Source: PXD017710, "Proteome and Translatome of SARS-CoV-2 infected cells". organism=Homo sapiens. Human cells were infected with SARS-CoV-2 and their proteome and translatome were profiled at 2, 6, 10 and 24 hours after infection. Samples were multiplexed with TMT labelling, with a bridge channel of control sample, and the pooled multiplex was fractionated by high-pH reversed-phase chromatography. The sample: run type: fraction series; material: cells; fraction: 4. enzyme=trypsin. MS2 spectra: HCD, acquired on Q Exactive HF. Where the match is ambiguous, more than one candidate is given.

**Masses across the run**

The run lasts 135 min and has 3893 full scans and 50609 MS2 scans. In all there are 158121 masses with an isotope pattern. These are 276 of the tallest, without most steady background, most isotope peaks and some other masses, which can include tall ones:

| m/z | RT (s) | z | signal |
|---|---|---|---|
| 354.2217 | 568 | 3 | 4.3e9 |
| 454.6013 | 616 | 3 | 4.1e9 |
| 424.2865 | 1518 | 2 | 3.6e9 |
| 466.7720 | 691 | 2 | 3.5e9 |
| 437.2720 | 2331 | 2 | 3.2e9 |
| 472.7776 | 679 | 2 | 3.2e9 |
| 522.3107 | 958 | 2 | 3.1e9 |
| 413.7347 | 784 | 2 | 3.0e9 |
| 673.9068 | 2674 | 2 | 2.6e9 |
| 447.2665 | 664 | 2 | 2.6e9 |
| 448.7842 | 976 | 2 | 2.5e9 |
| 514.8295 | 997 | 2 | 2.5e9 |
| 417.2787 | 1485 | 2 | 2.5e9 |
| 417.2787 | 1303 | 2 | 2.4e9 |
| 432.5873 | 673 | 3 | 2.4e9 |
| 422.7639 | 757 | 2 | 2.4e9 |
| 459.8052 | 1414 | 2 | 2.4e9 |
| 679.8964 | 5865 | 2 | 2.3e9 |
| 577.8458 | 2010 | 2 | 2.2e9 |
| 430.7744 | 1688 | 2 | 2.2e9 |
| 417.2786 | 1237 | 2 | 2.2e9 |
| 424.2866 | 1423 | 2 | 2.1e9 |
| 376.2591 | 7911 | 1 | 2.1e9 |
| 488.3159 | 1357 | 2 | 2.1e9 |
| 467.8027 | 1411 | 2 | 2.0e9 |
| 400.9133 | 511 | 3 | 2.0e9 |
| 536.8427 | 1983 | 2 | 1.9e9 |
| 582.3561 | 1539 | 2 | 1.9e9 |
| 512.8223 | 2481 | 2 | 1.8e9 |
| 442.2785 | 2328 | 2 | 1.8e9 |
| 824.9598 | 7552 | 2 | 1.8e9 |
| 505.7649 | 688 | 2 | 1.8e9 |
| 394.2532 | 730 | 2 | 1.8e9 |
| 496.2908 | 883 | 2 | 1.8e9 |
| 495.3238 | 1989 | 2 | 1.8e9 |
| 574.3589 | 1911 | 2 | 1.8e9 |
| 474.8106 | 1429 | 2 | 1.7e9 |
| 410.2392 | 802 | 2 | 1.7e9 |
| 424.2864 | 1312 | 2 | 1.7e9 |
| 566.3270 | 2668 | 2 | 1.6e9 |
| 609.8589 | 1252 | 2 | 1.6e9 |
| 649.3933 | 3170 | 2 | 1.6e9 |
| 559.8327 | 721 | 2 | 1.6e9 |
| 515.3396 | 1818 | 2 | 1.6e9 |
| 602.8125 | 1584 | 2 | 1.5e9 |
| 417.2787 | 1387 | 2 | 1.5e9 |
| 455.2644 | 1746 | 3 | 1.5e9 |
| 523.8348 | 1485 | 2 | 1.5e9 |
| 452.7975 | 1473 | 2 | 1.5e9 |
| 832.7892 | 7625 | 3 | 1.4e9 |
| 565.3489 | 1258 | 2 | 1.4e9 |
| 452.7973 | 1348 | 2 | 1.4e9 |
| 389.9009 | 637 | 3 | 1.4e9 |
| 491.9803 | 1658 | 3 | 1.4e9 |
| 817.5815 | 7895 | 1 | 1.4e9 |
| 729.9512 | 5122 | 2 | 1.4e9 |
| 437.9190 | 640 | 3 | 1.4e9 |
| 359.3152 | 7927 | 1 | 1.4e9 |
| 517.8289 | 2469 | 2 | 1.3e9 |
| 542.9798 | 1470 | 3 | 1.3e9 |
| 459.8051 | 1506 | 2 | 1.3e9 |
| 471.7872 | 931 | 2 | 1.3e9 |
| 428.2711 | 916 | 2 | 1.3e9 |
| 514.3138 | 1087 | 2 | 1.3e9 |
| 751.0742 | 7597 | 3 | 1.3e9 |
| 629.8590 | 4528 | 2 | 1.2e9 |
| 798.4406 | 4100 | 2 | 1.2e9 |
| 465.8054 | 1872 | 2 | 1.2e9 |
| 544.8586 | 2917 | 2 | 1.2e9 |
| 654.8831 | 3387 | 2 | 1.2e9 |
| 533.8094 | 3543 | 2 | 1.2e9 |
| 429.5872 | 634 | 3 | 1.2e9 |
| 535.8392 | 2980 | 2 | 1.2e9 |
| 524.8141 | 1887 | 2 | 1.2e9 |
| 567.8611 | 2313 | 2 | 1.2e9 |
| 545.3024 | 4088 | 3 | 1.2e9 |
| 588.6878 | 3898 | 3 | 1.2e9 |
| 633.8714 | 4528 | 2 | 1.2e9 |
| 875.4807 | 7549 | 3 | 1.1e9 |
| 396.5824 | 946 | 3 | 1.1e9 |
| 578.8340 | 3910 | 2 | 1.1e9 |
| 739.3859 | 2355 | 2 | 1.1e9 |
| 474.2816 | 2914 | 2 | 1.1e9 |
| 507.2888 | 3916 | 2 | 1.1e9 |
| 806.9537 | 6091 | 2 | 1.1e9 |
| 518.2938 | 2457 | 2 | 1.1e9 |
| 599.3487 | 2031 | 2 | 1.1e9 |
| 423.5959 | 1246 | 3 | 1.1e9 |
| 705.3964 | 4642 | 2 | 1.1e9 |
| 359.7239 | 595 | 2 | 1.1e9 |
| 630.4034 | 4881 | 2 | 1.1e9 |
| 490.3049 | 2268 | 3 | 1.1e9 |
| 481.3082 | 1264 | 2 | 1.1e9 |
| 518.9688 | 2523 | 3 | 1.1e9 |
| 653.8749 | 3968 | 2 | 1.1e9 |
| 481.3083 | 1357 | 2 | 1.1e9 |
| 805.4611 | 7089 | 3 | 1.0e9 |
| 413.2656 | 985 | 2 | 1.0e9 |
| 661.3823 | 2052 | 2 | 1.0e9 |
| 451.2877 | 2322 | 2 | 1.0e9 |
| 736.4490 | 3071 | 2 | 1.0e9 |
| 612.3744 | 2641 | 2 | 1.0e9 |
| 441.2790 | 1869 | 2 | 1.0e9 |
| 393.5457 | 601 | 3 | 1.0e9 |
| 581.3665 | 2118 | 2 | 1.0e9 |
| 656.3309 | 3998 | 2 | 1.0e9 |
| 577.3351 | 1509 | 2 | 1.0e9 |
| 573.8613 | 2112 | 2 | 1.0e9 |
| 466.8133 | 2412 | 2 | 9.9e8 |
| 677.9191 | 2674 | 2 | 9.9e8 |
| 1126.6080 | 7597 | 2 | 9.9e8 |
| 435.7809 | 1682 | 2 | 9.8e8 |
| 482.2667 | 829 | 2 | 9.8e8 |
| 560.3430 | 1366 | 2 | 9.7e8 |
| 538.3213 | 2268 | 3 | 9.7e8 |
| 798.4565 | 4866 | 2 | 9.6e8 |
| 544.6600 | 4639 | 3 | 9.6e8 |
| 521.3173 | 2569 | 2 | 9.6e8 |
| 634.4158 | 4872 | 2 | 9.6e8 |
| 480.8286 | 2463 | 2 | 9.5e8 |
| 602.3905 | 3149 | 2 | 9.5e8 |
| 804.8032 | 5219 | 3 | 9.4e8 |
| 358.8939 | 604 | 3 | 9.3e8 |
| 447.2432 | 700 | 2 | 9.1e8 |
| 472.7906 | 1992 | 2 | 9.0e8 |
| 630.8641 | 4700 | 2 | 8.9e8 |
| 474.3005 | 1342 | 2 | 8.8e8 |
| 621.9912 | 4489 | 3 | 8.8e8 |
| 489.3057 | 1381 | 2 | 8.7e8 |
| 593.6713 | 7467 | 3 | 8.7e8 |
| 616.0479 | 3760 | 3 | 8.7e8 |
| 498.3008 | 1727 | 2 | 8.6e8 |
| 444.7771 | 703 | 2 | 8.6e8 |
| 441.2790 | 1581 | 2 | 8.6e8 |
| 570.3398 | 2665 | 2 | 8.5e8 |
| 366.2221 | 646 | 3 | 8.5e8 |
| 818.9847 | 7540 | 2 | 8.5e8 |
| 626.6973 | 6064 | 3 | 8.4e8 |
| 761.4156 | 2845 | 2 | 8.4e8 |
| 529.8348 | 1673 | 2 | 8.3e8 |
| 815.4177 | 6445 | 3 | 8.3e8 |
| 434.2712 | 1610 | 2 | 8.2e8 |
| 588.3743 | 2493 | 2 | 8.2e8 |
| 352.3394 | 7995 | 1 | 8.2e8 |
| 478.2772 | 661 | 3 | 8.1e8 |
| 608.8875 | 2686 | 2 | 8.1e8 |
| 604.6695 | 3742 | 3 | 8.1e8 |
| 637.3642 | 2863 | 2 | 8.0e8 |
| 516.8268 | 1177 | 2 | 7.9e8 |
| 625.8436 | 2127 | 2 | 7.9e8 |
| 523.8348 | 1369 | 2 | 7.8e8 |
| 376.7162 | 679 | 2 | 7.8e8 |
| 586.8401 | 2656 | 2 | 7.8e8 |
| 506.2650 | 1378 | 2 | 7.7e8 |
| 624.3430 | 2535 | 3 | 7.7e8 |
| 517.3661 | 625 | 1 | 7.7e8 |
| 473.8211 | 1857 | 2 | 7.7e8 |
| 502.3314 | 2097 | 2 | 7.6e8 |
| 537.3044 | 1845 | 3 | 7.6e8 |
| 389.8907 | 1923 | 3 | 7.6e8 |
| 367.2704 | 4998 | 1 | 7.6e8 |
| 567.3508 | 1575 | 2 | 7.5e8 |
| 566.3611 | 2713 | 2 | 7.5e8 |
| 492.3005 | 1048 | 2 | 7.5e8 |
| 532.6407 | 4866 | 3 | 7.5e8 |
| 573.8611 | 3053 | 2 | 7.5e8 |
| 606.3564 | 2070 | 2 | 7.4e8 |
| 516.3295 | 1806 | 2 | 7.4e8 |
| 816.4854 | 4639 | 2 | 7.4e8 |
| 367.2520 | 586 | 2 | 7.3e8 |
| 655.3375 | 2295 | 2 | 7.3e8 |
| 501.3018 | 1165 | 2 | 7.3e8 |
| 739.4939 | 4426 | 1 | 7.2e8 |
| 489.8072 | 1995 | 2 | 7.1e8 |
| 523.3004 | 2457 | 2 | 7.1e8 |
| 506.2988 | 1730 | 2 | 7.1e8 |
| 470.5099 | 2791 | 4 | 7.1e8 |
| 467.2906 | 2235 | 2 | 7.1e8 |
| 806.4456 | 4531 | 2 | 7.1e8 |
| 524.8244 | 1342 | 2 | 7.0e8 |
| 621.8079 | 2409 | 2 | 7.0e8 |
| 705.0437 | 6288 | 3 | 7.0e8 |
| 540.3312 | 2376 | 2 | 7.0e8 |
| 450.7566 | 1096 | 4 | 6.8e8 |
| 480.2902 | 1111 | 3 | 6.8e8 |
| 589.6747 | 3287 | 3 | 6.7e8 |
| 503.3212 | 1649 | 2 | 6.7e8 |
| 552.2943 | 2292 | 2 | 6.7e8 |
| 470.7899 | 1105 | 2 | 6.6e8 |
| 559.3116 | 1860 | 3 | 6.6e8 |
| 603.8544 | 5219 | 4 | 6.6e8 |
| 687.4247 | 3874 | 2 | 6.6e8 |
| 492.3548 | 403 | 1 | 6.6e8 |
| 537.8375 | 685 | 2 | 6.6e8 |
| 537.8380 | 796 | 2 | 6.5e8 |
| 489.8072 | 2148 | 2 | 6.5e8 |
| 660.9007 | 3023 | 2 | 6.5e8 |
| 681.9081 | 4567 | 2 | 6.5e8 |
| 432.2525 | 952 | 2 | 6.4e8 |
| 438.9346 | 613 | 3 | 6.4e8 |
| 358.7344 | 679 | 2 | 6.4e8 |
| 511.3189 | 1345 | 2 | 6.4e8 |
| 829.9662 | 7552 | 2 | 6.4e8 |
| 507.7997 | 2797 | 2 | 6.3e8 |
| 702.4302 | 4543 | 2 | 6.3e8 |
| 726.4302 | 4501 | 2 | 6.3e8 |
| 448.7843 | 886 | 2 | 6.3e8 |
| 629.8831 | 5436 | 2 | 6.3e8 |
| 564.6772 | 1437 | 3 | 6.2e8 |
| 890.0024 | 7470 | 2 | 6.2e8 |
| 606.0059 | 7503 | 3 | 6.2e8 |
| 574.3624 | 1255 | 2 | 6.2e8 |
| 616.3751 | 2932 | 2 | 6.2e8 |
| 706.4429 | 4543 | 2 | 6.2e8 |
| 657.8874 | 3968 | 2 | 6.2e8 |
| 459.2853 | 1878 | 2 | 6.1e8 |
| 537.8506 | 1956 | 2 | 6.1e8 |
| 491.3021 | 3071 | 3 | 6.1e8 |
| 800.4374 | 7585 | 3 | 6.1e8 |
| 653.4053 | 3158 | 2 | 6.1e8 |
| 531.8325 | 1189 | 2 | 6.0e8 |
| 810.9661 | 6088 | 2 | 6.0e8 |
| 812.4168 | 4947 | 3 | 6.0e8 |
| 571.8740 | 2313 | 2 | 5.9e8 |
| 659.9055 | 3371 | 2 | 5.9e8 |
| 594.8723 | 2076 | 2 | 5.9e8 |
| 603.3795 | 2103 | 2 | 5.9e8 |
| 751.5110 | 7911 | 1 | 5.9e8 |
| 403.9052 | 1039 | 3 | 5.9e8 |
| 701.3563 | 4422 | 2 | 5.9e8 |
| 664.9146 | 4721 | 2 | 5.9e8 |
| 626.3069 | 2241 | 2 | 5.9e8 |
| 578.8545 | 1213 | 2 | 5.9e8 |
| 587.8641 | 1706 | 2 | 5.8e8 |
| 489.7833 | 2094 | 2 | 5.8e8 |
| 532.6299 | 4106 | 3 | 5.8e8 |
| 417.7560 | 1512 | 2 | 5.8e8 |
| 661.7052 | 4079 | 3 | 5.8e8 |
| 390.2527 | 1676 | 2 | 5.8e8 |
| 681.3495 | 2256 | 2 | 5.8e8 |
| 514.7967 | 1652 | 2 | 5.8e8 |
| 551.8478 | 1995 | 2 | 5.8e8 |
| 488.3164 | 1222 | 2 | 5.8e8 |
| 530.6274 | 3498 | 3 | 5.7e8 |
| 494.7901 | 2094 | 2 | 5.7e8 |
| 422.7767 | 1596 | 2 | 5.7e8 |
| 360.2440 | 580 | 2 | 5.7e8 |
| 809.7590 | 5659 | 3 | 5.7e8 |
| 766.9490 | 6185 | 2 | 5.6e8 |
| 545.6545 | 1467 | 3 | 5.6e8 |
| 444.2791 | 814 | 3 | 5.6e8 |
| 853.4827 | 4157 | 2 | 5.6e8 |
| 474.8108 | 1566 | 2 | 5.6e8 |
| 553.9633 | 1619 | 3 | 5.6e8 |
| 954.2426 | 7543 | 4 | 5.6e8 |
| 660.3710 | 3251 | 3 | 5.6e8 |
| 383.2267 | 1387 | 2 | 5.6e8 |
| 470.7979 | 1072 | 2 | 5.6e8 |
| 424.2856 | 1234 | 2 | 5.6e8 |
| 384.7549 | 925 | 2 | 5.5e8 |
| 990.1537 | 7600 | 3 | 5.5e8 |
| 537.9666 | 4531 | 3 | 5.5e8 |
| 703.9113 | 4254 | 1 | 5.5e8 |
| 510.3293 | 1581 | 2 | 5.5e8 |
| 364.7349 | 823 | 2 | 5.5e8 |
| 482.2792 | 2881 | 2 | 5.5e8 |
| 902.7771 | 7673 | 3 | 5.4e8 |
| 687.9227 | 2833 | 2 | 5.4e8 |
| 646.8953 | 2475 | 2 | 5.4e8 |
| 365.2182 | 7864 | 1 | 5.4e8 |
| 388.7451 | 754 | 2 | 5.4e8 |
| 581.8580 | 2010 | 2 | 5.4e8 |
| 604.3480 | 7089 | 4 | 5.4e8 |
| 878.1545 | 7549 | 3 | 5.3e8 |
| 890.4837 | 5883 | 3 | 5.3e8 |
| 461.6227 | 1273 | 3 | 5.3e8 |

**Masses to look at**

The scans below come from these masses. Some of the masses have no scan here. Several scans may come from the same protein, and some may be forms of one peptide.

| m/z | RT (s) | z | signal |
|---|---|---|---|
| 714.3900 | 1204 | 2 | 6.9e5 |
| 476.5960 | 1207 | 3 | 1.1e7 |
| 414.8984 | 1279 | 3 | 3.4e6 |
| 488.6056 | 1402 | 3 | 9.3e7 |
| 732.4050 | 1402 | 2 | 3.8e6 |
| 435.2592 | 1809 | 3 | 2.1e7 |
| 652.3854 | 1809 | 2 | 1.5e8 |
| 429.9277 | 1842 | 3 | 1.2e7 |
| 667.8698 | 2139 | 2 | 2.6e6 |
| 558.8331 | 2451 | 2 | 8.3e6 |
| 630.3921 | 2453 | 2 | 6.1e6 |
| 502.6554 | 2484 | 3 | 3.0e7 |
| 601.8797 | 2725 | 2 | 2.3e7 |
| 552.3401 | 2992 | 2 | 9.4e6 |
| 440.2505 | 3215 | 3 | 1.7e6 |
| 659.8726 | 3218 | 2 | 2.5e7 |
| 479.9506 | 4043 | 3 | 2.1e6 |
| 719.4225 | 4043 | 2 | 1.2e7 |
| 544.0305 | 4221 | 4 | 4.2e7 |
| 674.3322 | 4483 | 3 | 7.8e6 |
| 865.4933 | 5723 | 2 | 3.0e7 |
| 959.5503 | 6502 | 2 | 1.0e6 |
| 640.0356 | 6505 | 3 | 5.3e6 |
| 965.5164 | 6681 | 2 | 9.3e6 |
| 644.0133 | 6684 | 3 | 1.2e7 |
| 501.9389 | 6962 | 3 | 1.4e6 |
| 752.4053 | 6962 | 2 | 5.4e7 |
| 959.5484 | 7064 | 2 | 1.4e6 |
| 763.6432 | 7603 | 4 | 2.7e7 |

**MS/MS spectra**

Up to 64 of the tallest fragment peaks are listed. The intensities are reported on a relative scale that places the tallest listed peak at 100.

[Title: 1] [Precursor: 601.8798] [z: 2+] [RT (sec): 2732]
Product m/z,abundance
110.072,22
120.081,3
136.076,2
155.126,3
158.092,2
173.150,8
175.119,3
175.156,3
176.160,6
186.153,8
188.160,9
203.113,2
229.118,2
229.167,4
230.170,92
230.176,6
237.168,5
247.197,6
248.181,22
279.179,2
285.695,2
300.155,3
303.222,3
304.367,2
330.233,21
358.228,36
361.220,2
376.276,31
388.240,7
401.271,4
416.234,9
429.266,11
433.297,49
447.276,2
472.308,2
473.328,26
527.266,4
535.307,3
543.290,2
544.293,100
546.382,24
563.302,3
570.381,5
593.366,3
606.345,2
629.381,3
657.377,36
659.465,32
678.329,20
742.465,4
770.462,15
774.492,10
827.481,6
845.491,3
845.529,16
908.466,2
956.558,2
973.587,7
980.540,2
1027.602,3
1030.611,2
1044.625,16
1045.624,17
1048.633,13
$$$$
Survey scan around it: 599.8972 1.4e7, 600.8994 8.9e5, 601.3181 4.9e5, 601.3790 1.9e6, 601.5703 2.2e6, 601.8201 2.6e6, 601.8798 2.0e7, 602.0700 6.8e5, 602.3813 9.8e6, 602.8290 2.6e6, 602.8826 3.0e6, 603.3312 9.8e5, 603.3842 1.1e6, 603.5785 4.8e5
Assignments:
b3	544.293
intact tag	230.170
y2	433.297
b4	657.377
b1	358.228
y4	659.465
y1	376.276
y3	546.382
y4^2	330.233
y6	845.529
b5	770.462
b2	429.266
y5	774.492
b6	827.481
a2	401.271
b3-NH3	527.266
a5	742.465
a4	629.381
precursor-NH3^2	593.366
ADI internal	300.155
DI internal	229.118
Ranking:
1) [+229.1629]-QADIIGK[+229.1629], highly likely

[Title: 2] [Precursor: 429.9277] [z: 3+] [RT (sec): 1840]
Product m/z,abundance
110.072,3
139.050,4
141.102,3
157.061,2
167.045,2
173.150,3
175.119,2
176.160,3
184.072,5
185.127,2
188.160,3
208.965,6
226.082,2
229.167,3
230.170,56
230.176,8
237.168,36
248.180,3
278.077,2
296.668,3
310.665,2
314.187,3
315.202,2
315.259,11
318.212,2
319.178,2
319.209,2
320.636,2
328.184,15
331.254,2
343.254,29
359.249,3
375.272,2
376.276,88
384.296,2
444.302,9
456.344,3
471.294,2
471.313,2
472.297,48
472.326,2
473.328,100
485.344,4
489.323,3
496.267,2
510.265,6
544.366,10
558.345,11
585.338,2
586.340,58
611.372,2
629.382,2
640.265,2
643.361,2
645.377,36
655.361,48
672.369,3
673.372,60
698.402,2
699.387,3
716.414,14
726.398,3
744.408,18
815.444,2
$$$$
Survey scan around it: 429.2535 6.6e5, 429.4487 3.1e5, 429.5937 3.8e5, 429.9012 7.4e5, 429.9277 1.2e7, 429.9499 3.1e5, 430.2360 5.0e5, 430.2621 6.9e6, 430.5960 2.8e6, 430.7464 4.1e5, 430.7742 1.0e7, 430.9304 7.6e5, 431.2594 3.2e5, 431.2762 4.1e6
Assignments:
y2	473.328
y1	376.276
b4	673.372
b3	586.340
intact tag	230.170
b2	472.297
b4-H2O	655.361
y2^2	237.168
a4	645.377
b1	343.254
b5	744.408
a5	716.414
a1	315.259
a3	558.345
y3	544.366
a2	444.302
b5-H2O	726.398
y1-NH3	359.249
b6	815.444
Ranking:
1) [+229.1629]-LENSAAPK[+229.1629], almost certain
Protein: Splicing factor 3B subunit 2 (SF3B2, Q13435)

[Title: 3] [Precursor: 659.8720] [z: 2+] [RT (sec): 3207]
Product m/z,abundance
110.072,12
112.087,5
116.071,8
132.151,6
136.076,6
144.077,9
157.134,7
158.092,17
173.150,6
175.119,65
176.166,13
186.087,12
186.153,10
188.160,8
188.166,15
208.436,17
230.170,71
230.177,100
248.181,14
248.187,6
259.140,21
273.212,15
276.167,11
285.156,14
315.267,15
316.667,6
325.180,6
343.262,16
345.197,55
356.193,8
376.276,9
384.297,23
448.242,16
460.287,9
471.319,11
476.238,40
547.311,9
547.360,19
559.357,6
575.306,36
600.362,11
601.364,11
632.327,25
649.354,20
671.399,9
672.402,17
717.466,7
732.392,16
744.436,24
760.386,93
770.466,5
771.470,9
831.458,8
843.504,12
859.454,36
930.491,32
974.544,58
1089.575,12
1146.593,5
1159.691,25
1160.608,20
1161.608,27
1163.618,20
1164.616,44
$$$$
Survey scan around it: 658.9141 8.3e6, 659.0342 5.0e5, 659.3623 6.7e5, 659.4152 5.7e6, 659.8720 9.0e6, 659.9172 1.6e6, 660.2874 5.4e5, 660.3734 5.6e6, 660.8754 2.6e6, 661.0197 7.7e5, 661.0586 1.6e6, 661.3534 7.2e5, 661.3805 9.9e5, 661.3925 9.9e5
Assignments:
b5	760.386
intact tag	230.170
y1	175.119
y9	974.544
b1	345.197
b2	476.238
b3	575.306
b6	859.454
b7	930.491
b4	632.327
y7	744.436
y2-NH3	259.140
y1-NH3	158.092
a5	732.392
a2	448.242
VGQ internal	285.156
y8	843.504
GQ internal	186.087
y2	276.167
y4	460.287
a3	547.311
a6	831.458
GQVA internal	356.193
y5	559.357
immonium R-NH3	112.087
Ranking:
1) [+229.1629]-DMVGQVAITR, almost certain
Protein: 2-oxoglutarate dehydrogenase complex component E1 (OGDH, Q02218)

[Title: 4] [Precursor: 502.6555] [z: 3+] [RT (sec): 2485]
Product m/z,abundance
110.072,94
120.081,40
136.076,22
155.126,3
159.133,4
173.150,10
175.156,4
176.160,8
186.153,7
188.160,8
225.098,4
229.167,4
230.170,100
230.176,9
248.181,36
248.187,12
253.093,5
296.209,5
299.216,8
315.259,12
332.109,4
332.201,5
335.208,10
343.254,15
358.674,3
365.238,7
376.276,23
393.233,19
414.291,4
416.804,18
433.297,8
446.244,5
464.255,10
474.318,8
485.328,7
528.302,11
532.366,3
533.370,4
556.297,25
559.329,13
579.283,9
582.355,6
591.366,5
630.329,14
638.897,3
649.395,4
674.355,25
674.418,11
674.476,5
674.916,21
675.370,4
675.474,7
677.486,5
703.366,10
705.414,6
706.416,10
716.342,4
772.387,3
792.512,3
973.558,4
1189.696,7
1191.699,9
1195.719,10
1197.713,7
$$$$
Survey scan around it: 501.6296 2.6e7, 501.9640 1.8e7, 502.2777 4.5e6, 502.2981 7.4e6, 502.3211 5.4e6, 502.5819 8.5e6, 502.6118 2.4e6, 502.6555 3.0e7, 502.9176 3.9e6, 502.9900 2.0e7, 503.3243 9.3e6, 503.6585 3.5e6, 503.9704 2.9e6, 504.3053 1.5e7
Assignments:
intact tag	230.170
b4	674.355
y1	376.276
y3^2	416.804
b1	343.254
b3	559.329
a1	315.259
y4^2	474.318
y6^2	582.355
Ranking:
1) [+229.1629]-LTDDVK[+229.1629]K[+229.1629], highly likely
Protein: Splicing factor 3B subunit 2 (SF3B2, Q13435)

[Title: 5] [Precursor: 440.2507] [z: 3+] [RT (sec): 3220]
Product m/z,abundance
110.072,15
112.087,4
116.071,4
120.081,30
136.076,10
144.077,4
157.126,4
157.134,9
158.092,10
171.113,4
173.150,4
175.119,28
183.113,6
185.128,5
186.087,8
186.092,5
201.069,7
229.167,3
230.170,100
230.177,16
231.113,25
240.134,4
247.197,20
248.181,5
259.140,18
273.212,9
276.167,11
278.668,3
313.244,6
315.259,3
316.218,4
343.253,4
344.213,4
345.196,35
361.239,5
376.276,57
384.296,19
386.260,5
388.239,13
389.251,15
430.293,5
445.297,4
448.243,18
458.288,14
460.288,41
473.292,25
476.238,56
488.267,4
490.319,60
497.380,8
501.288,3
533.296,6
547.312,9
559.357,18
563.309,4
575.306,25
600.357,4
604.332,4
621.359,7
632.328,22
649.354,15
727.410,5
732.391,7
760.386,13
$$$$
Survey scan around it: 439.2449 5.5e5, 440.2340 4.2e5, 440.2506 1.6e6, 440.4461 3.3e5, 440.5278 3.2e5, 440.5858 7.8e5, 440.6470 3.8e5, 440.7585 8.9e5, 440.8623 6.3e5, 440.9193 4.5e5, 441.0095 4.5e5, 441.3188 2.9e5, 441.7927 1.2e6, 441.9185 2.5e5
Same neutral mass as scan 3, at another charge and at about the same time. The peaks in common include that scan's b2, b3, b4, b5, y1, y2, y4 and y5.
Assignments:
intact tag	230.170
b2	476.238
y4	460.288
b1	345.196
y1	175.119
b3	575.306
b4	632.328
a2	448.243
y2-NH3	259.140
y5	559.357
y3	389.251
b5	760.386
y2	276.167
y1-NH3	158.092
a3	547.312
a5	732.391
y7-NH3	727.410
immonium R-NH3	112.087
y6^2	344.213
a4	604.332
Ranking:
1) [+229.1629]-DMVGQVAITR, almost certain
Protein: 2-oxoglutarate dehydrogenase complex component E1 (OGDH, Q02218)

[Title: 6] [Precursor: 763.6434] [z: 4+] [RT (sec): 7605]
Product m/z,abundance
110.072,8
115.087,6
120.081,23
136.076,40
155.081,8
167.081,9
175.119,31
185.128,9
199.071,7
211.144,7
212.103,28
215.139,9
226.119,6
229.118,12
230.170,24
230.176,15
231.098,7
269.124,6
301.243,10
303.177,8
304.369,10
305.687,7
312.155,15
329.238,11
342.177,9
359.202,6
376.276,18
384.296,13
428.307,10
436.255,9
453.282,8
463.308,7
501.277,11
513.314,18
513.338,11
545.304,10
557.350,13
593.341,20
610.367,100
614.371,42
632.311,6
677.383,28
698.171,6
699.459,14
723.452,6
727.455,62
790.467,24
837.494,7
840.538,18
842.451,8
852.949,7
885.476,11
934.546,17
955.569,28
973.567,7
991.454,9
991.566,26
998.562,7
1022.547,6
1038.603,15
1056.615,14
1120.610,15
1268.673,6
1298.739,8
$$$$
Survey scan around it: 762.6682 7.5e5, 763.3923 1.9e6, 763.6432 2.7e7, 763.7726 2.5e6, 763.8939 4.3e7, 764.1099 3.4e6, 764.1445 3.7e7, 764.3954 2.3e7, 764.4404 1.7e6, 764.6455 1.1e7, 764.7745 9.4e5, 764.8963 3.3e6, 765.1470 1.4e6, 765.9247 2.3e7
Assignments:
immonium Y	136.076
y1	175.119
b5	677.383
intact tag	230.170
b6	790.467
immonium F	120.081
y5	501.277
y9	885.476
y3-NH3	342.177
y10	998.562
b10	1268.673
y3	359.202
b8-H2O	1022.547
Ranking:
1) [+229.1629]-ATFAGLYSLDVGEEGDQAIAEALAAPSR, highly likely
Protein: Glutathione synthetase (GSS, P48637)

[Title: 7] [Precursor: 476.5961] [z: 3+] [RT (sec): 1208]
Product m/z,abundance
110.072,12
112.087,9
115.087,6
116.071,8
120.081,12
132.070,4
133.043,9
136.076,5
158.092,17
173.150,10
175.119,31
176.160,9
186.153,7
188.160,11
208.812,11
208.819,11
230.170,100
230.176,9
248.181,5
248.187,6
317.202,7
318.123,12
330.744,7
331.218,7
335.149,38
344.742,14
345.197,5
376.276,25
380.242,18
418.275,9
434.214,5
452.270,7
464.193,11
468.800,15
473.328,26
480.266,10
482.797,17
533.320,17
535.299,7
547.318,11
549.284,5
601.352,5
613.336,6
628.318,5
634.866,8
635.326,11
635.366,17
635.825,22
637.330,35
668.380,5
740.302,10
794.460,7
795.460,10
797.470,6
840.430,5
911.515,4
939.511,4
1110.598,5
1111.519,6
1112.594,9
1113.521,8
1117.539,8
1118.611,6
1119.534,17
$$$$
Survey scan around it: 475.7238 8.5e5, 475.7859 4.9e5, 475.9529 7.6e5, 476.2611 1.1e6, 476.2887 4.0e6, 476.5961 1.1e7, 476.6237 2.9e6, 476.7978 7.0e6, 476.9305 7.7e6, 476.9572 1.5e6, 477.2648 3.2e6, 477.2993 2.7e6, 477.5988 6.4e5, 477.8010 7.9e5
Assignments:
intact tag	230.170
y2	335.149
y1	175.119
b4^2	482.797
y1-NH3	158.092
b2^2	344.742
y2-NH3	318.123
immonium F	120.081
b5^2	547.318
y3	464.193
y5	740.302
b3^2	418.275
immonium R-NH3	112.087
immonium C(cam)	133.043
b1	331.218
y6^2	549.284
Ranking:
1) [+229.1629]-TK[+229.1629]FEEC[+57.0215]R, almost certain
Protein: Ran-specific GTPase-activating protein (RANBP1, P43487)

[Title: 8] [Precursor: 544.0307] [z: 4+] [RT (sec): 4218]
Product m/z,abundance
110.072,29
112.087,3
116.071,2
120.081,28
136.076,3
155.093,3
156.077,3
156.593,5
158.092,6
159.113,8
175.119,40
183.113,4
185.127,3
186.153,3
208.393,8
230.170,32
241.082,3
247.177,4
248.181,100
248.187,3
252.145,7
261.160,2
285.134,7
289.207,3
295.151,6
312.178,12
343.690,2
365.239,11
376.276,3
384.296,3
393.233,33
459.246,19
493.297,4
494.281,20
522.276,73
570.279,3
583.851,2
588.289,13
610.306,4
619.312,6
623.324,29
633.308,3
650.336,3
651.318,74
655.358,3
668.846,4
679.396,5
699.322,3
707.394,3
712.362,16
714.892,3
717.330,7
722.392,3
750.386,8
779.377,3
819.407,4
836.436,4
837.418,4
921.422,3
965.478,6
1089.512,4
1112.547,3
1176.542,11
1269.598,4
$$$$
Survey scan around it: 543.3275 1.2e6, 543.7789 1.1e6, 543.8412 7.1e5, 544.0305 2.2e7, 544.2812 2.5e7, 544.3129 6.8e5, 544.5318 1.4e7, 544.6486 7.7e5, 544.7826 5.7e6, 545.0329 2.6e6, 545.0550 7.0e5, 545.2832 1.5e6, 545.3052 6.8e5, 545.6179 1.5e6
Assignments:
y1	175.119
intact tag	230.170
immonium H	110.072
immonium F	120.081
y3	459.246
y4	588.289
y2	312.178
y10-H2O	1176.542
y5	717.330
y2-NH3	295.151
y1-NH3	158.092
y2^2	156.593
y9-H2O	1089.512
immonium R-NH3	112.087
y4-H2O	570.279
y7	921.422
immonium Y	136.076
y5-H2O	699.322
Ranking:
1) [+229.1629]-ARYEEVSVSGFEEFHR as its M+2 isotope, more likely than not
Protein: Thioredoxin domain-containing protein 17 (TXNDC17, Q9BRA2), if the peptide is right

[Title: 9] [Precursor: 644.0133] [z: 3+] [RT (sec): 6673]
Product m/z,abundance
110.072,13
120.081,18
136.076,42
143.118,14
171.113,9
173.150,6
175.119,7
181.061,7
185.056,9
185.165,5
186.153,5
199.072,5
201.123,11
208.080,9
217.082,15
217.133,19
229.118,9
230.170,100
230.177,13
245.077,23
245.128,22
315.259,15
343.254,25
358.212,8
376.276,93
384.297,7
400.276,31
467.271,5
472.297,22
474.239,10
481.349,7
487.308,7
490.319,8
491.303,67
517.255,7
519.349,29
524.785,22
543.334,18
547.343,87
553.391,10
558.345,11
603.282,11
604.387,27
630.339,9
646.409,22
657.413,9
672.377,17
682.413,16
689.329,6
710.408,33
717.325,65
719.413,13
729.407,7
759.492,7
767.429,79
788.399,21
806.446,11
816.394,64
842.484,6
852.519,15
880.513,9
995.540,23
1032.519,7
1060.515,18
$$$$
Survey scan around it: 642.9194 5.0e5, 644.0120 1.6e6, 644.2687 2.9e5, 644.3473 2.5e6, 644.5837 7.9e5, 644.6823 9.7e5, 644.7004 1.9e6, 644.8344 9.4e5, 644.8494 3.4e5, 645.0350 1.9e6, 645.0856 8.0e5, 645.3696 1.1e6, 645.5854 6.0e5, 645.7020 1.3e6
Assignments:
intact tag	230.170
y1	376.276
b3	547.343
b5	767.429
y2	491.303
immonium Y	136.076
b4	710.408
b2	400.276
a3	519.349
y3	604.387
b1	343.254
b7	995.540
DE internal	245.077
immonium F	120.081
a4	682.413
a1	315.259
a6	852.519
ES internal	217.082
GL-CO internal	143.118
y4	719.413
LD-CO internal	201.123
y5	806.446
LD internal	229.118
GL internal	171.113
b6	880.513
ES-H2O internal	199.072
Ranking:
1) [+229.1629]-LGFYGLDESDLDK[+229.1629], almost certain
Protein: 2-oxoglutarate dehydrogenase complex component E1 (OGDH, Q02218)

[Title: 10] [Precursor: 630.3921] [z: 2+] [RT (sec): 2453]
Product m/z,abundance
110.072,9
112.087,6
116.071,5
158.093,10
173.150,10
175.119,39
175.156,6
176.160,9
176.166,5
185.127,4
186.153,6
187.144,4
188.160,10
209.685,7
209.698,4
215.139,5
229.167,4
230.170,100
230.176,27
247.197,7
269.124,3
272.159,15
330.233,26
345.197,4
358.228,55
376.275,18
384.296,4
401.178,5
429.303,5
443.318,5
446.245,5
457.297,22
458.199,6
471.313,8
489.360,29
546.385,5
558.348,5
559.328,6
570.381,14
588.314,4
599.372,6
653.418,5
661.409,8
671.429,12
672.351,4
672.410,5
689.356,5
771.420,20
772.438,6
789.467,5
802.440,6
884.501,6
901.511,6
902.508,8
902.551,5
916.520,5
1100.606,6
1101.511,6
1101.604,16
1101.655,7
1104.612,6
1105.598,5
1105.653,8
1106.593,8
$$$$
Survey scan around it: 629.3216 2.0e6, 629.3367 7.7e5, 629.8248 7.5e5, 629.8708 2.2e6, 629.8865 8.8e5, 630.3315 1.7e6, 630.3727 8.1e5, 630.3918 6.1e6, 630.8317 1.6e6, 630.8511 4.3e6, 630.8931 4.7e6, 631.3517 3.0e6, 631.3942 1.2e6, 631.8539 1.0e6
Assignments:
intact tag	230.170
b1	358.228
y2	489.360
a1	330.233
b5	771.420
y1	376.275
b2	471.313
y4	661.409
b6	884.501
b3	599.372
y5-NH3	772.438
a2	443.318
y6	902.551
y5	789.467
Ranking:
1) [+229.1629]-QLQGDLK[+229.1629], almost certain
Protein: Zinc finger CCCH-type with G patch domain-containing protein (ZGPAT, Q8N5A5)

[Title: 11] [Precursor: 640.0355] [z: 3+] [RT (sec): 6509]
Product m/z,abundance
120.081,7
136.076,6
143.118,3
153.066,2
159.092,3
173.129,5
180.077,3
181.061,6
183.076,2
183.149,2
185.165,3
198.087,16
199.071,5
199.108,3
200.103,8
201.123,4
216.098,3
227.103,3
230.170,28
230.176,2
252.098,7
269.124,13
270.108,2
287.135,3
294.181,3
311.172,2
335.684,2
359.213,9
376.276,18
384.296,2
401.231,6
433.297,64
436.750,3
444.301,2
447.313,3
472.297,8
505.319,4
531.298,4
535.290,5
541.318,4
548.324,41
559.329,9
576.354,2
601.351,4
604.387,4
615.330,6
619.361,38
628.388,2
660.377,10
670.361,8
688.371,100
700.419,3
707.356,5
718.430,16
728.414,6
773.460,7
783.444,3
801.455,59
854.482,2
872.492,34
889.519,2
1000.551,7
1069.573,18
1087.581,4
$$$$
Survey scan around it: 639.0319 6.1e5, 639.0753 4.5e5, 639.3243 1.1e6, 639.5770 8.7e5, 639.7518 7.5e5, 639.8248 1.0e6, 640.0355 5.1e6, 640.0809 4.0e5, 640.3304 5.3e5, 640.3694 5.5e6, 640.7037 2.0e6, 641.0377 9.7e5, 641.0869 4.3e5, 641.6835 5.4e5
Assignments:
b4	688.371
y2	433.297
b5	801.455
y3	548.324
y4	619.361
b6	872.492
intact tag	230.170
b8-H2O	1069.573
y1	376.276
y5	718.430
QS-H2O internal	198.087
AQS-H2O internal	269.124
a4	660.377
b3	559.329
b1	359.213
b2	472.297
AQ internal	200.103
b4-H2O	670.361
b7	1000.551
a5	773.460
LS-CO internal	173.129
b8	1087.581
y3-NH3	531.298
LS internal	201.123
y4-H2O	601.351
b3-H2O	541.318
QS internal	216.098
b5-H2O	783.444
AQS internal	287.135
b6-H2O	854.482
a2	444.301
Ranking:
1) [+229.1629]-ELSEIAQSIVAN[+0.9840]GK[+229.1629], almost certain
Protein: Fructose-bisphosphate aldolase B (ALDOB, P05062)

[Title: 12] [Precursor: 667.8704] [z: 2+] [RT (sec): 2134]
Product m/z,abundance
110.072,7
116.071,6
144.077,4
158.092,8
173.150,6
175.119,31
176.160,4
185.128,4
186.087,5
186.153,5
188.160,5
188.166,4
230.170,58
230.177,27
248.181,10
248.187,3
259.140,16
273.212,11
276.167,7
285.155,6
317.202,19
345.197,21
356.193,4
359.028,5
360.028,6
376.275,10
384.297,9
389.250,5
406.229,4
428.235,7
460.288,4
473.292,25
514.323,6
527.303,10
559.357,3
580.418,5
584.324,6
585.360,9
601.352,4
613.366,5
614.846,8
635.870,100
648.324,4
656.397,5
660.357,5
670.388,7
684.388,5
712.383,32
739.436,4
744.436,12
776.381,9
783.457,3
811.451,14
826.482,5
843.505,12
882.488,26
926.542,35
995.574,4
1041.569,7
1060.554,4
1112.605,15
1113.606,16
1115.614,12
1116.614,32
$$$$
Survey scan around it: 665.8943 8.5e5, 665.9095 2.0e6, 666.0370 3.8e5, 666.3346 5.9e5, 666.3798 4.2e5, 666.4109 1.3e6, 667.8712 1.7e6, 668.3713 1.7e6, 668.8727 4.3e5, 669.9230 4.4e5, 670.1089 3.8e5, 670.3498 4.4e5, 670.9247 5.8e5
Against scan 5, this peptide measures about 16.00 Da heavier. The peaks in common include that scan's b1, y1, y2, y3, y4 and y5. Moved by the same mass: that scan's b4 to 648.324, b5 to 776.381.
Assignments:
precursor-CH4SO^2	635.870
intact tag	230.170
y9-CH4SO	926.542
b5-CH4SO	712.383
y1	175.119
b7-CH4SO	882.488
b1	345.197
a1	317.202
y2-NH3	259.140
b6-CH4SO	811.451
y7	744.436
y8	843.505
b3-CH4SO	527.303
b5	776.381
y1-NH3	158.092
b2-CH4SO	428.235
y2	276.167
y6-NH3	670.388
b8-H2O	1041.569
b4-CH4SO	584.324
VGQ internal	285.155
y3	389.250
y8-NH3	826.482
b8-CH4SO	995.574
y4	460.288
GQVA internal	356.193
b4	648.324
y5	559.357
Ranking:
1) [+229.1629]-DM[+15.9949]VGQVAITR, almost certain
Protein: 2-oxoglutarate dehydrogenase complex component E1 (OGDH, Q02218)

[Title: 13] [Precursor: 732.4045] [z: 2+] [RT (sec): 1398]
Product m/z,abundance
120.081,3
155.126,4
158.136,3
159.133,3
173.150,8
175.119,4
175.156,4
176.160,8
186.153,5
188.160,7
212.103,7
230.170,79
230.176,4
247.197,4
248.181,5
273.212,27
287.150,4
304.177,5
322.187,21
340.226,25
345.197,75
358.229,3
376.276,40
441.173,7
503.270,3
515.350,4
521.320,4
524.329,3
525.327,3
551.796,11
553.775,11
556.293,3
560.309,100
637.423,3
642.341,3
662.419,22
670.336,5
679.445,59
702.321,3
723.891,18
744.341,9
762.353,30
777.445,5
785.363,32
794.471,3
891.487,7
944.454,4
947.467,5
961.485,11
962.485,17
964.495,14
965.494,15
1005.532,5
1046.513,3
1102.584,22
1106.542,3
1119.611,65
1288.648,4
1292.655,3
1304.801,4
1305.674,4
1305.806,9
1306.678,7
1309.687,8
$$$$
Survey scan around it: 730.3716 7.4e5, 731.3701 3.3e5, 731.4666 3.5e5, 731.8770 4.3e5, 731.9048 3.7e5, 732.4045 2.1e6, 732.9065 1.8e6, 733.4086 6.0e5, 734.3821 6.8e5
Assignments:
y7^2	560.309
intact tag	230.170
b1	345.197
y7	1119.611
y3	679.445
y1	376.276
b5	785.363
y3-NH3	662.419
y7-NH3	1102.584
precursor-NH3^2	723.891
y7-NH3^2	551.796
PNNDFR internal	744.341
PNND internal	441.173
y5-NH3	891.487
PN internal	212.103
y4-NH3	777.445
FR internal	304.177
y6-NH3	1005.532
b4	670.336
y2-NH3	515.350
immonium F	120.081
b3	556.293
a4	642.341
y4	794.471
y6-NH3^2	503.270
Ranking:
1) [+229.1629]-DPNNDFRK[+229.1629], almost certain
Protein: Thioredoxin domain-containing protein 17 (TXNDC17, Q9BRA2)

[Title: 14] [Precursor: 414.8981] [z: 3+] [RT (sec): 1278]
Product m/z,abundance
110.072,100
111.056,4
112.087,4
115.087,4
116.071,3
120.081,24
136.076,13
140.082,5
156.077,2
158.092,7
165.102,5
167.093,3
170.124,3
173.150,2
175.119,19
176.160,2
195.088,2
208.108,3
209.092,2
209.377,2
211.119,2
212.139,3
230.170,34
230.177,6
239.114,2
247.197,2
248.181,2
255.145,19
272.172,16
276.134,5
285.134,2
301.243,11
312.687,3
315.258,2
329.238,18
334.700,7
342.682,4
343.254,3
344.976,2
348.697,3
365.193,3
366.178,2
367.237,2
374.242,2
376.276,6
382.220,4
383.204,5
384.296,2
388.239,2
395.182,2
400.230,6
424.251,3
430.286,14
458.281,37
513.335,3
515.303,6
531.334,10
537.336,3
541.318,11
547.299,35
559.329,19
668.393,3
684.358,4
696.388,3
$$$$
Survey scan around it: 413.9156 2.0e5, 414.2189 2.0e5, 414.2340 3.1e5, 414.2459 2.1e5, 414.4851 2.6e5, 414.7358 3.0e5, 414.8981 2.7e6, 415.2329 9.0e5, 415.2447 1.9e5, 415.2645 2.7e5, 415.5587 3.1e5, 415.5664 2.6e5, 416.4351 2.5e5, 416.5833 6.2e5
Assignments:
immonium H	110.072
b2	458.281
y4	547.299
intact tag	230.170
immonium F	120.081
b3	559.329
y2-NH3	255.145
y1	175.119
b1	329.238
y2	272.172
a2	430.286
a1	301.243
b3-H2O	541.318
a3	531.334
y1-NH3	158.092
y3	400.230
FQ internal	276.134
y3-NH3	383.204
y5	684.358
immonium R-NH3	112.087
y3-H2O	382.220
y5^2	342.682
b4	696.388
a4	668.393
b4^2	348.697
HF internal	285.134
TH internal	239.114
TH-CO internal	211.119
Ranking:
1) [+229.1629]-VETHFQPR, almost certain
Protein: Protein FAM83D (FAM83D, Q9H4H8)

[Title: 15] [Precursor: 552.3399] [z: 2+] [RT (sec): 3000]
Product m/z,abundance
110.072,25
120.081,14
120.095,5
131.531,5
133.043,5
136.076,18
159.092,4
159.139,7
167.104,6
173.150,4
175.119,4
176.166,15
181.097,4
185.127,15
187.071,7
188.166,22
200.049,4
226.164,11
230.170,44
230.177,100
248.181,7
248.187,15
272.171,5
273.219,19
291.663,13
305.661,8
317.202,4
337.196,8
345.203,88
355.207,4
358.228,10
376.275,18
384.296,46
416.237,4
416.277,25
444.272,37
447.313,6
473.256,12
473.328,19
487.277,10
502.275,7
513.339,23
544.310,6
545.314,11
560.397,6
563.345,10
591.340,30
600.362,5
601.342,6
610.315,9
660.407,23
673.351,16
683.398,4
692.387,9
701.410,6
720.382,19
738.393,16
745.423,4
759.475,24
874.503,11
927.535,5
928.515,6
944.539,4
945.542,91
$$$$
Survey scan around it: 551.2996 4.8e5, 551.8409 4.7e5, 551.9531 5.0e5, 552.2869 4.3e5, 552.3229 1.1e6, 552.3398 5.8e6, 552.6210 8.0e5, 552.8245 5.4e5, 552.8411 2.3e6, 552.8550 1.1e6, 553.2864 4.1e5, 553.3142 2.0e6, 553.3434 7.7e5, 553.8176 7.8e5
Assignments: no ion series assigned
Ranking: no peptide assigned

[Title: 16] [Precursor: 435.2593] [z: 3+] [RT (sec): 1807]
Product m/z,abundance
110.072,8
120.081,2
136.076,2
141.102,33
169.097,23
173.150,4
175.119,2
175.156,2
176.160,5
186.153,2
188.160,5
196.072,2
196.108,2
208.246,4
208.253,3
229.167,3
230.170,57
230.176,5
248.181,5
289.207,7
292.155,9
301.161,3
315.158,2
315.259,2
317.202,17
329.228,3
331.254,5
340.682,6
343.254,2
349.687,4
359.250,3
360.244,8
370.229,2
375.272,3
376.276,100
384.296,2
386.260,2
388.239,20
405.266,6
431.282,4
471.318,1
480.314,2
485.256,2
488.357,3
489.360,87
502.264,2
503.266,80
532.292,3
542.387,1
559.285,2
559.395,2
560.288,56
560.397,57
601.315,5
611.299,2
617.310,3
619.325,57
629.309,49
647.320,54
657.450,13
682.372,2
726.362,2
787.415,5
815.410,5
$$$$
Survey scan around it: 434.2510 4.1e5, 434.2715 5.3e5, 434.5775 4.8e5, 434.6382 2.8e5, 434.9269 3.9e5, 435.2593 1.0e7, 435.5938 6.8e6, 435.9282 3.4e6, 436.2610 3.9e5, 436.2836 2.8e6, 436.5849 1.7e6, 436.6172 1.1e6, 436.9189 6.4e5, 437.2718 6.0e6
Assignments:
y1	376.276
y2	489.360
b3	503.266
intact tag	230.170
a5	619.325
y3	560.397
b4	560.288
b5	647.320
b5-H2O	629.309
PA-CO internal	141.102
PA internal	169.097
b2	388.239
b1	317.202
y4	657.450
a2	360.244
a1	289.207
a7	787.415
b7	815.410
y1-NH3	359.250
a4	532.292
y4^2	329.228
b3-H2O	485.256
b6-H2O	726.362
b2-H2O	370.229
y3-H2O	542.387
Ranking:
1) [+229.1629]-SADGSPALK[+229.1629], almost certain
Protein: Glutathione synthetase (GSS, P48637)

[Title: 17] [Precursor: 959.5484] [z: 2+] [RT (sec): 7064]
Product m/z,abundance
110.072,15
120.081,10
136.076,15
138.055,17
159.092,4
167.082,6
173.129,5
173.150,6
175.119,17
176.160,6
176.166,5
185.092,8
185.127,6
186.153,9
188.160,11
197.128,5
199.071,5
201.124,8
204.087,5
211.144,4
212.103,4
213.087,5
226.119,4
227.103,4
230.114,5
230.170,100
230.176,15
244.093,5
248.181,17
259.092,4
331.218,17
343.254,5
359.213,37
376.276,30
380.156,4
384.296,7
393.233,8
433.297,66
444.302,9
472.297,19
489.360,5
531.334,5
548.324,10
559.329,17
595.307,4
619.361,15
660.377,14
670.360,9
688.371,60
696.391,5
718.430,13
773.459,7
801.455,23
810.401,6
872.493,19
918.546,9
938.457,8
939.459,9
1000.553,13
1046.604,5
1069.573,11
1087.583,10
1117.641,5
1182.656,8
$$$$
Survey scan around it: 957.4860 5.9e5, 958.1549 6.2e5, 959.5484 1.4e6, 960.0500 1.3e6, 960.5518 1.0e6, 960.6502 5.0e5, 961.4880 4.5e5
Same neutral mass as scan 11, in a different charge state, but 9 min later. Shared peaks include that scan's b6, b7, b8, y1, y2, y3, y4 and y5.
Assignments:
intact tag	230.170
y2	433.297
b4	688.371
b1	359.213
y1	376.276
b5	801.455
b6	872.493
b2	472.297
a1	331.218
b3	559.329
y4	619.361
a4	660.377
b7	1000.553
y5	718.430
b8-H2O	1069.573
b8	1087.583
y3	548.324
a2	444.302
b4-H2O	670.360
y7	918.546
LS internal	201.124
b9-H2O	1182.656
a5	773.459
IA internal	185.127
AN[+0.9840]G internal	244.093
a3	531.334
y9	1117.641
LS-CO internal	173.129
y8	1046.604
Ranking:
1) [+229.1629]-ELSEIAQSIVAN[+0.9840]GK[+229.1629], almost certain
Protein: Fructose-bisphosphate aldolase B (ALDOB, P05062)

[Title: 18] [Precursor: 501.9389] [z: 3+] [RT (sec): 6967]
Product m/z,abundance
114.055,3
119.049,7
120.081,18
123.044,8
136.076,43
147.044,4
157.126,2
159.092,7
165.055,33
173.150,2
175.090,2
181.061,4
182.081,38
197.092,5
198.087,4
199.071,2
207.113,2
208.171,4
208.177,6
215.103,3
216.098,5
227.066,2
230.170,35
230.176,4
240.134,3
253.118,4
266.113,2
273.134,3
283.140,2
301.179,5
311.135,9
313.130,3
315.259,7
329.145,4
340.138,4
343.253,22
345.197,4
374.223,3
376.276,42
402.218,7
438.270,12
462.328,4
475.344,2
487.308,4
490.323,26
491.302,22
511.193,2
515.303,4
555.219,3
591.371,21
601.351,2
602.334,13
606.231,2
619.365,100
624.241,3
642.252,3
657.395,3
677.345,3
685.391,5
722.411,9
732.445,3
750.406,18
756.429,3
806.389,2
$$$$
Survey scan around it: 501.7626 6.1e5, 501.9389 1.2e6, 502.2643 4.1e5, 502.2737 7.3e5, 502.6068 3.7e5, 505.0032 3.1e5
Assignments:
y3	619.365
y1	376.276
intact tag	230.170
y2	491.302
y3-NH3	602.334
b3-H2O	311.135
immonium W	159.092
y3-H2O^2	301.179
b2-H2O	197.092
b3	329.145
b1	114.055
b5-NH3	555.219
b6-NH3	642.252
y4	732.445
b2	215.103
y3-H2O	601.351
Ranking:
1) [+42.0106]-ATNWGSLLQDK[+229.1629], almost certain
Protein: Glutathione synthetase (GSS, P48637)

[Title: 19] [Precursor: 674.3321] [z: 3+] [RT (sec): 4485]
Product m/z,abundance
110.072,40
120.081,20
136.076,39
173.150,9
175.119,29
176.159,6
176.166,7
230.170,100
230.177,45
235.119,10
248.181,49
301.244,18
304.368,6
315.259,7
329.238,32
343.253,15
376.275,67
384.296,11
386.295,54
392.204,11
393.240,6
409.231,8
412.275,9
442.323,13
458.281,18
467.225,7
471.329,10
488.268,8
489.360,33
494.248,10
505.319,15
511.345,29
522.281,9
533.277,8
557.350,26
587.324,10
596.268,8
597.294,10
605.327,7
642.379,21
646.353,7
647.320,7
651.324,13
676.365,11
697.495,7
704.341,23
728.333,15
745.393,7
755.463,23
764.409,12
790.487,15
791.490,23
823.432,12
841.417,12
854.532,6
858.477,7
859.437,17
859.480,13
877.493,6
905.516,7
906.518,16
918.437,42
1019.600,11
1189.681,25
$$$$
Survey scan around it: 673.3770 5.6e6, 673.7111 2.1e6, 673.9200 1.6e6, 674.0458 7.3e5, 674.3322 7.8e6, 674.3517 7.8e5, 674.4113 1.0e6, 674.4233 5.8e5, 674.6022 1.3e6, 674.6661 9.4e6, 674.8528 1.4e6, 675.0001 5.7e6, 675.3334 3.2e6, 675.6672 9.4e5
Assignments:
intact tag	230.170
b7	918.437
immonium H	110.072
immonium Y	136.076
y1	175.119
b5	704.341
y6	728.333
y7	841.417
y3-NH3	392.204
y5	597.294
y3	409.231
b3	533.277
b4	647.320
Ranking:
1) [+229.1629]-SSENGVDYVIMGMPHR, almost certain
Protein: 2-oxoglutarate dehydrogenase complex component E1 (OGDH, Q02218)

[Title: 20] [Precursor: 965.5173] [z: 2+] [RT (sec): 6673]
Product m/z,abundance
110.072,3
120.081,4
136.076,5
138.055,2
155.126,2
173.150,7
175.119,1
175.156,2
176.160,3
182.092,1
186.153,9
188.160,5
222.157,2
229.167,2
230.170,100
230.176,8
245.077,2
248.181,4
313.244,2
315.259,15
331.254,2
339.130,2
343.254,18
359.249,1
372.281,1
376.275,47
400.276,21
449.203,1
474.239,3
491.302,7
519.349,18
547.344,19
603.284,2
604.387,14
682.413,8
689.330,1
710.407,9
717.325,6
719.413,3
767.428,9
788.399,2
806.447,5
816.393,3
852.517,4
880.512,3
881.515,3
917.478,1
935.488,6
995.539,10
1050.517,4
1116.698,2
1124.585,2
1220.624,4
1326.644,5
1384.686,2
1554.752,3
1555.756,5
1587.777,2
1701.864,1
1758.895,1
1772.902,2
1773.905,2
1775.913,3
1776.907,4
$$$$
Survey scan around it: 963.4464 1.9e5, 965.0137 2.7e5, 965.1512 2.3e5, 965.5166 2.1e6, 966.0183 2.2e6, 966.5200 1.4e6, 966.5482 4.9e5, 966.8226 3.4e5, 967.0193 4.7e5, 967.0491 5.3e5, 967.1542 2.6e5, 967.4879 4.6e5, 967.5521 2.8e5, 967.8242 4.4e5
Same neutral mass as scan 9, at another charge and at about the same time. The peaks in common include that scan's b5, b6, b7, y1, y2, y3, y4 and y5.
Assignments:
intact tag	230.170
y1	376.275
b2	400.276
b3	547.344
a3	519.349
b1	343.254
a1	315.259
y3	604.387
b7	995.539
b5	767.428
b4	710.407
a4	682.413
y2	491.302
y6	935.488
immonium Y	136.076
y5	806.447
b10	1326.644
b12 13C	1555.756
a6	852.517
y7	1050.517
immonium F	120.081
y9	1220.624
y4	719.413
b6 13C	881.515
b6	880.512
b12	1554.752
b8	1124.585
y12	1587.777
DE internal	245.077
YGLD internal	449.203
y1-NH3	359.249
y6-H2O	917.478
a2	372.281
Ranking:
1) [+229.1629]-LGFYGLDESDLDK[+229.1629], almost certain
Protein: 2-oxoglutarate dehydrogenase complex component E1 (OGDH, Q02218)

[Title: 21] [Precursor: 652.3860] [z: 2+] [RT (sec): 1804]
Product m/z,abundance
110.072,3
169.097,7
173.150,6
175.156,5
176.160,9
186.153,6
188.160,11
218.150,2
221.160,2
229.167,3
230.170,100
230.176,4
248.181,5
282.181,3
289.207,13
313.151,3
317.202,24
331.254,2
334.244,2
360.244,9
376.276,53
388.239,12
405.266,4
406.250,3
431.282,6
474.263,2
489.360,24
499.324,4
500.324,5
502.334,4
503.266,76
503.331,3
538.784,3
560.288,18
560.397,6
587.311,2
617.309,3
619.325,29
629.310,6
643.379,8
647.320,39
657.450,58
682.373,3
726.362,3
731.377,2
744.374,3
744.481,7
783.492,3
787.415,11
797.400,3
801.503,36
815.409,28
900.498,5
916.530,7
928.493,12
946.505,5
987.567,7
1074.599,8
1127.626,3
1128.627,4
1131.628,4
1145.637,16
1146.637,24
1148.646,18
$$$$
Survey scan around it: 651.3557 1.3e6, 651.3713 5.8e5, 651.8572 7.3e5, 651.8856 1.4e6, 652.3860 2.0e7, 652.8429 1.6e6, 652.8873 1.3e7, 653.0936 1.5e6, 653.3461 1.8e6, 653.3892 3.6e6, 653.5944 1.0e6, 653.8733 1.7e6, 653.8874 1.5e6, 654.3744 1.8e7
Same neutral mass as scan 16, in a different charge state and at about the same time. Shared peaks include that scan's b3, b4, b5, b7, y1, y2, y3 and y4.
Assignments:
intact tag	230.170
b3	503.266
y4	657.450
y1	376.276
b5	647.320
y6	801.503
a5	619.325
b7	815.409
b1	317.202
y2	489.360
b4	560.288
a1	289.207
b2	388.239
b8	928.493
a7	787.415
a2	360.244
precursor-H2O^2	643.379
y5	744.481
y8	987.567
y7	916.530
PA internal	169.097
y3	560.397
b5-H2O	629.310
a8	900.498
b6	744.374
y6-H2O	783.492
PAL internal	282.181
GSPA internal	313.151
b7-H2O	797.400
b6-H2O	726.362
Ranking:
1) [+229.1629]-SADGSPALK[+229.1629], almost certain
Protein: Glutathione synthetase (GSS, P48637)

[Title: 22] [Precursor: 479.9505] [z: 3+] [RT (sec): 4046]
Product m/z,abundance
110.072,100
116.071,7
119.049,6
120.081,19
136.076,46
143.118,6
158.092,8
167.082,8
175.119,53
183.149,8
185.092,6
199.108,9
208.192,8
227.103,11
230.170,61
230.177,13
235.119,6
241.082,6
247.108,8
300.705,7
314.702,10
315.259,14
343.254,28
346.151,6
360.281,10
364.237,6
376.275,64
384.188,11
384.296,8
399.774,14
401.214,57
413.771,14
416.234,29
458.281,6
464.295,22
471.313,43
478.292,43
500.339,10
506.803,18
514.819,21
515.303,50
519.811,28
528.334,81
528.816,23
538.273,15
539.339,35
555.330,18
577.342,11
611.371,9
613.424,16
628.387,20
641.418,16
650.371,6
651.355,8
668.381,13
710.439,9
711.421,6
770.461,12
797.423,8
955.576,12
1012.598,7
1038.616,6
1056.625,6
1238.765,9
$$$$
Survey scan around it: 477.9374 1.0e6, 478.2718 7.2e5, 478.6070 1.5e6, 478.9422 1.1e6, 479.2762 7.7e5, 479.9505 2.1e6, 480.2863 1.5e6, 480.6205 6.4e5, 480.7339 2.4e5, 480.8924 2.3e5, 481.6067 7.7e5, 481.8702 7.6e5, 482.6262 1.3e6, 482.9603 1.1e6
Assignments:
b3	528.334
y1	376.275
intact tag	230.170
immonium Y	136.076
b2	471.313
y2	539.339
b1	343.254
a4	613.424
b4	641.418
a1	315.259
y3	668.381
b5	770.461
a3	500.339
y4	797.423
y3-NH3	651.355
y3-H2O	650.371
Ranking:
1) [+229.1629]-IQGIEEYK[+229.1629], almost certain
Protein: Cytoplasmic dynein 1 light intermediate chain 1 (DYNC1LI1, Q9Y6G9)
Probable co-eluting peptide: [+229.1629]-LREVVETPLLHPER, 4+, precursor 480.03. Ions: y1 175.119, y3 401.214, y4 538.273, b6 955.576, b7 1056.625

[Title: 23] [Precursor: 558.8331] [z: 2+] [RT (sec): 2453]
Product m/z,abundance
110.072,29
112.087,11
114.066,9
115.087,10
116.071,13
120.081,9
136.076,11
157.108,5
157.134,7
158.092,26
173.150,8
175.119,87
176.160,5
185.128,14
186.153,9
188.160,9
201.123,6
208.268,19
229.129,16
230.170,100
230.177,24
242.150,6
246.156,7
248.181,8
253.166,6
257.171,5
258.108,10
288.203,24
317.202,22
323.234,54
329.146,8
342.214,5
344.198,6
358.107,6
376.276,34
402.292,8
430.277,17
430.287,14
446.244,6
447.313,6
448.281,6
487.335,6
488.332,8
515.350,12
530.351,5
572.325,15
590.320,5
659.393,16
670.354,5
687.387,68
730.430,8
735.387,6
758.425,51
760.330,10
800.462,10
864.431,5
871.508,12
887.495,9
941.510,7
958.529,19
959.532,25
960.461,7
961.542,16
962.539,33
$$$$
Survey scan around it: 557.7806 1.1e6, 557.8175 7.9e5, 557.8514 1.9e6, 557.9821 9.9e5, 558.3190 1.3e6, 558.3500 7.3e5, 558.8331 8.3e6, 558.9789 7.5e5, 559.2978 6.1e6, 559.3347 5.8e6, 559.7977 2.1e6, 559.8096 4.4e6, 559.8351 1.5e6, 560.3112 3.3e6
Assignments:
intact tag	230.170
y1	175.119
b4	687.387
b5	758.425
y1-NH3	158.092
b1	317.202
y4	430.277
a4	659.393
y2-NH3	229.129
b2	430.287
b6	871.508
immonium R-NH3	112.087
y7	800.462
a2	402.292
a5	730.430
QEA internal	329.146
y2	246.156
y1-H2O	157.108
a3	530.351
b4-NH3	670.354
y3-NH3	342.214
Ranking:
1) [+229.1629]-SIQEALAR, almost certain
Protein: Zinc finger CCCH-type with G patch domain-containing protein (ZGPAT, Q8N5A5)

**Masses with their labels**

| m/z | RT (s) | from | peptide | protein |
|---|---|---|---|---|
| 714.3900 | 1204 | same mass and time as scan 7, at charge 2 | [+229.1629]-TK[+229.1629]FEEC[+57.0215]R | RANBP1 |
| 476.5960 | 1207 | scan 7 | [+229.1629]-TK[+229.1629]FEEC[+57.0215]R | RANBP1 |
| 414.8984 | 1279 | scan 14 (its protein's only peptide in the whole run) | [+229.1629]-VETHFQPR | FAM83D (rests on one peptide) |
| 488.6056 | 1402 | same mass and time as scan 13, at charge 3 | [+229.1629]-DPNNDFRK[+229.1629] | TXNDC17 |
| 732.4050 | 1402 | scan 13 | [+229.1629]-DPNNDFRK[+229.1629] | TXNDC17 |
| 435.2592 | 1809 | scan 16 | [+229.1629]-SADGSPALK[+229.1629] | GSS |
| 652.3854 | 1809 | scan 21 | [+229.1629]-SADGSPALK[+229.1629] | GSS |
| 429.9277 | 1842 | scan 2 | [+229.1629]-LENSAAPK[+229.1629] | SF3B2 |
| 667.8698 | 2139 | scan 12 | [+229.1629]-DM[+15.9949]VGQVAITR | OGDH |
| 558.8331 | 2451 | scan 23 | [+229.1629]-SIQEALAR | ZGPAT |
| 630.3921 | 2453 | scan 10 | [+229.1629]-QLQGDLK[+229.1629] | ZGPAT |
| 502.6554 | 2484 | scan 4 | [+229.1629]-LTDDVK[+229.1629]K[+229.1629] | SF3B2 |
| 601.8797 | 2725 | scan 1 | [+229.1629]-QADIIGK[+229.1629] | - |
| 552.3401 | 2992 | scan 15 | unknown | - |
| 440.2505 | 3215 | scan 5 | [+229.1629]-DMVGQVAITR | OGDH |
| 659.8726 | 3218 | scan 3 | [+229.1629]-DMVGQVAITR | OGDH |
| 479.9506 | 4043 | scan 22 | [+229.1629]-IQGIEEYK[+229.1629] | DYNC1LI1 |
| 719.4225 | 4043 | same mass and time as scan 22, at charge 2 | [+229.1629]-IQGIEEYK[+229.1629] | DYNC1LI1 |
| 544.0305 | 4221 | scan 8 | [+229.1629]-ARYEEVSVSGFEEFHR as its M+2 isotope (uncertain) | TXNDC17, if the peptide is right |
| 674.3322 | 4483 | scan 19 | [+229.1629]-SSENGVDYVIMGMPHR | OGDH |
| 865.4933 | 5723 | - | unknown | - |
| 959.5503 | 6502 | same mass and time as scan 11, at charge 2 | [+229.1629]-ELSEIAQSIVAN[+0.9840]GK[+229.1629] | ALDOB |
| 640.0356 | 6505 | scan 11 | [+229.1629]-ELSEIAQSIVAN[+0.9840]GK[+229.1629] | ALDOB |
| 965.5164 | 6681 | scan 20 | [+229.1629]-LGFYGLDESDLDK[+229.1629] | OGDH |
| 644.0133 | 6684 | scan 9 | [+229.1629]-LGFYGLDESDLDK[+229.1629] | OGDH |
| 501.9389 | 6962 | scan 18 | [+42.0106]-ATNWGSLLQDK[+229.1629] | GSS |
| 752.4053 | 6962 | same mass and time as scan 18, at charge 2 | [+42.0106]-ATNWGSLLQDK[+229.1629] | GSS |
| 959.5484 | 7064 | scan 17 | [+229.1629]-ELSEIAQSIVAN[+0.9840]GK[+229.1629] | ALDOB |
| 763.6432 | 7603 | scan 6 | [+229.1629]-ATFAGLYSLDVGEEGDQAIAEALAAPSR | GSS |

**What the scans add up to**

- Scans 2 and 4: 2 peptides of Splicing factor 3B subunit 2 (SF3B2, Q13435). These scans cover residues 395-401 and 413-420 of its 895 residues.
- Scans 3, 5, 9, 12, 19 and 20: 3 peptides of 2-oxoglutarate dehydrogenase complex component E1 (OGDH, Q02218). These scans cover residues 172-184, 297-312 and 920-929 of its 1023 residues.
- Scans 6, 16, 18 and 21: 3 peptides of Glutathione synthetase (GSS, P48637). These scans cover residues 2-12, 133-141 and 333-360 of its 474 residues.
- Scans 10 and 23: 2 peptides of Zinc finger CCCH-type with G patch domain-containing protein (ZGPAT, Q8N5A5). These scans cover residues 38-44 and 475-482 of its 531 residues.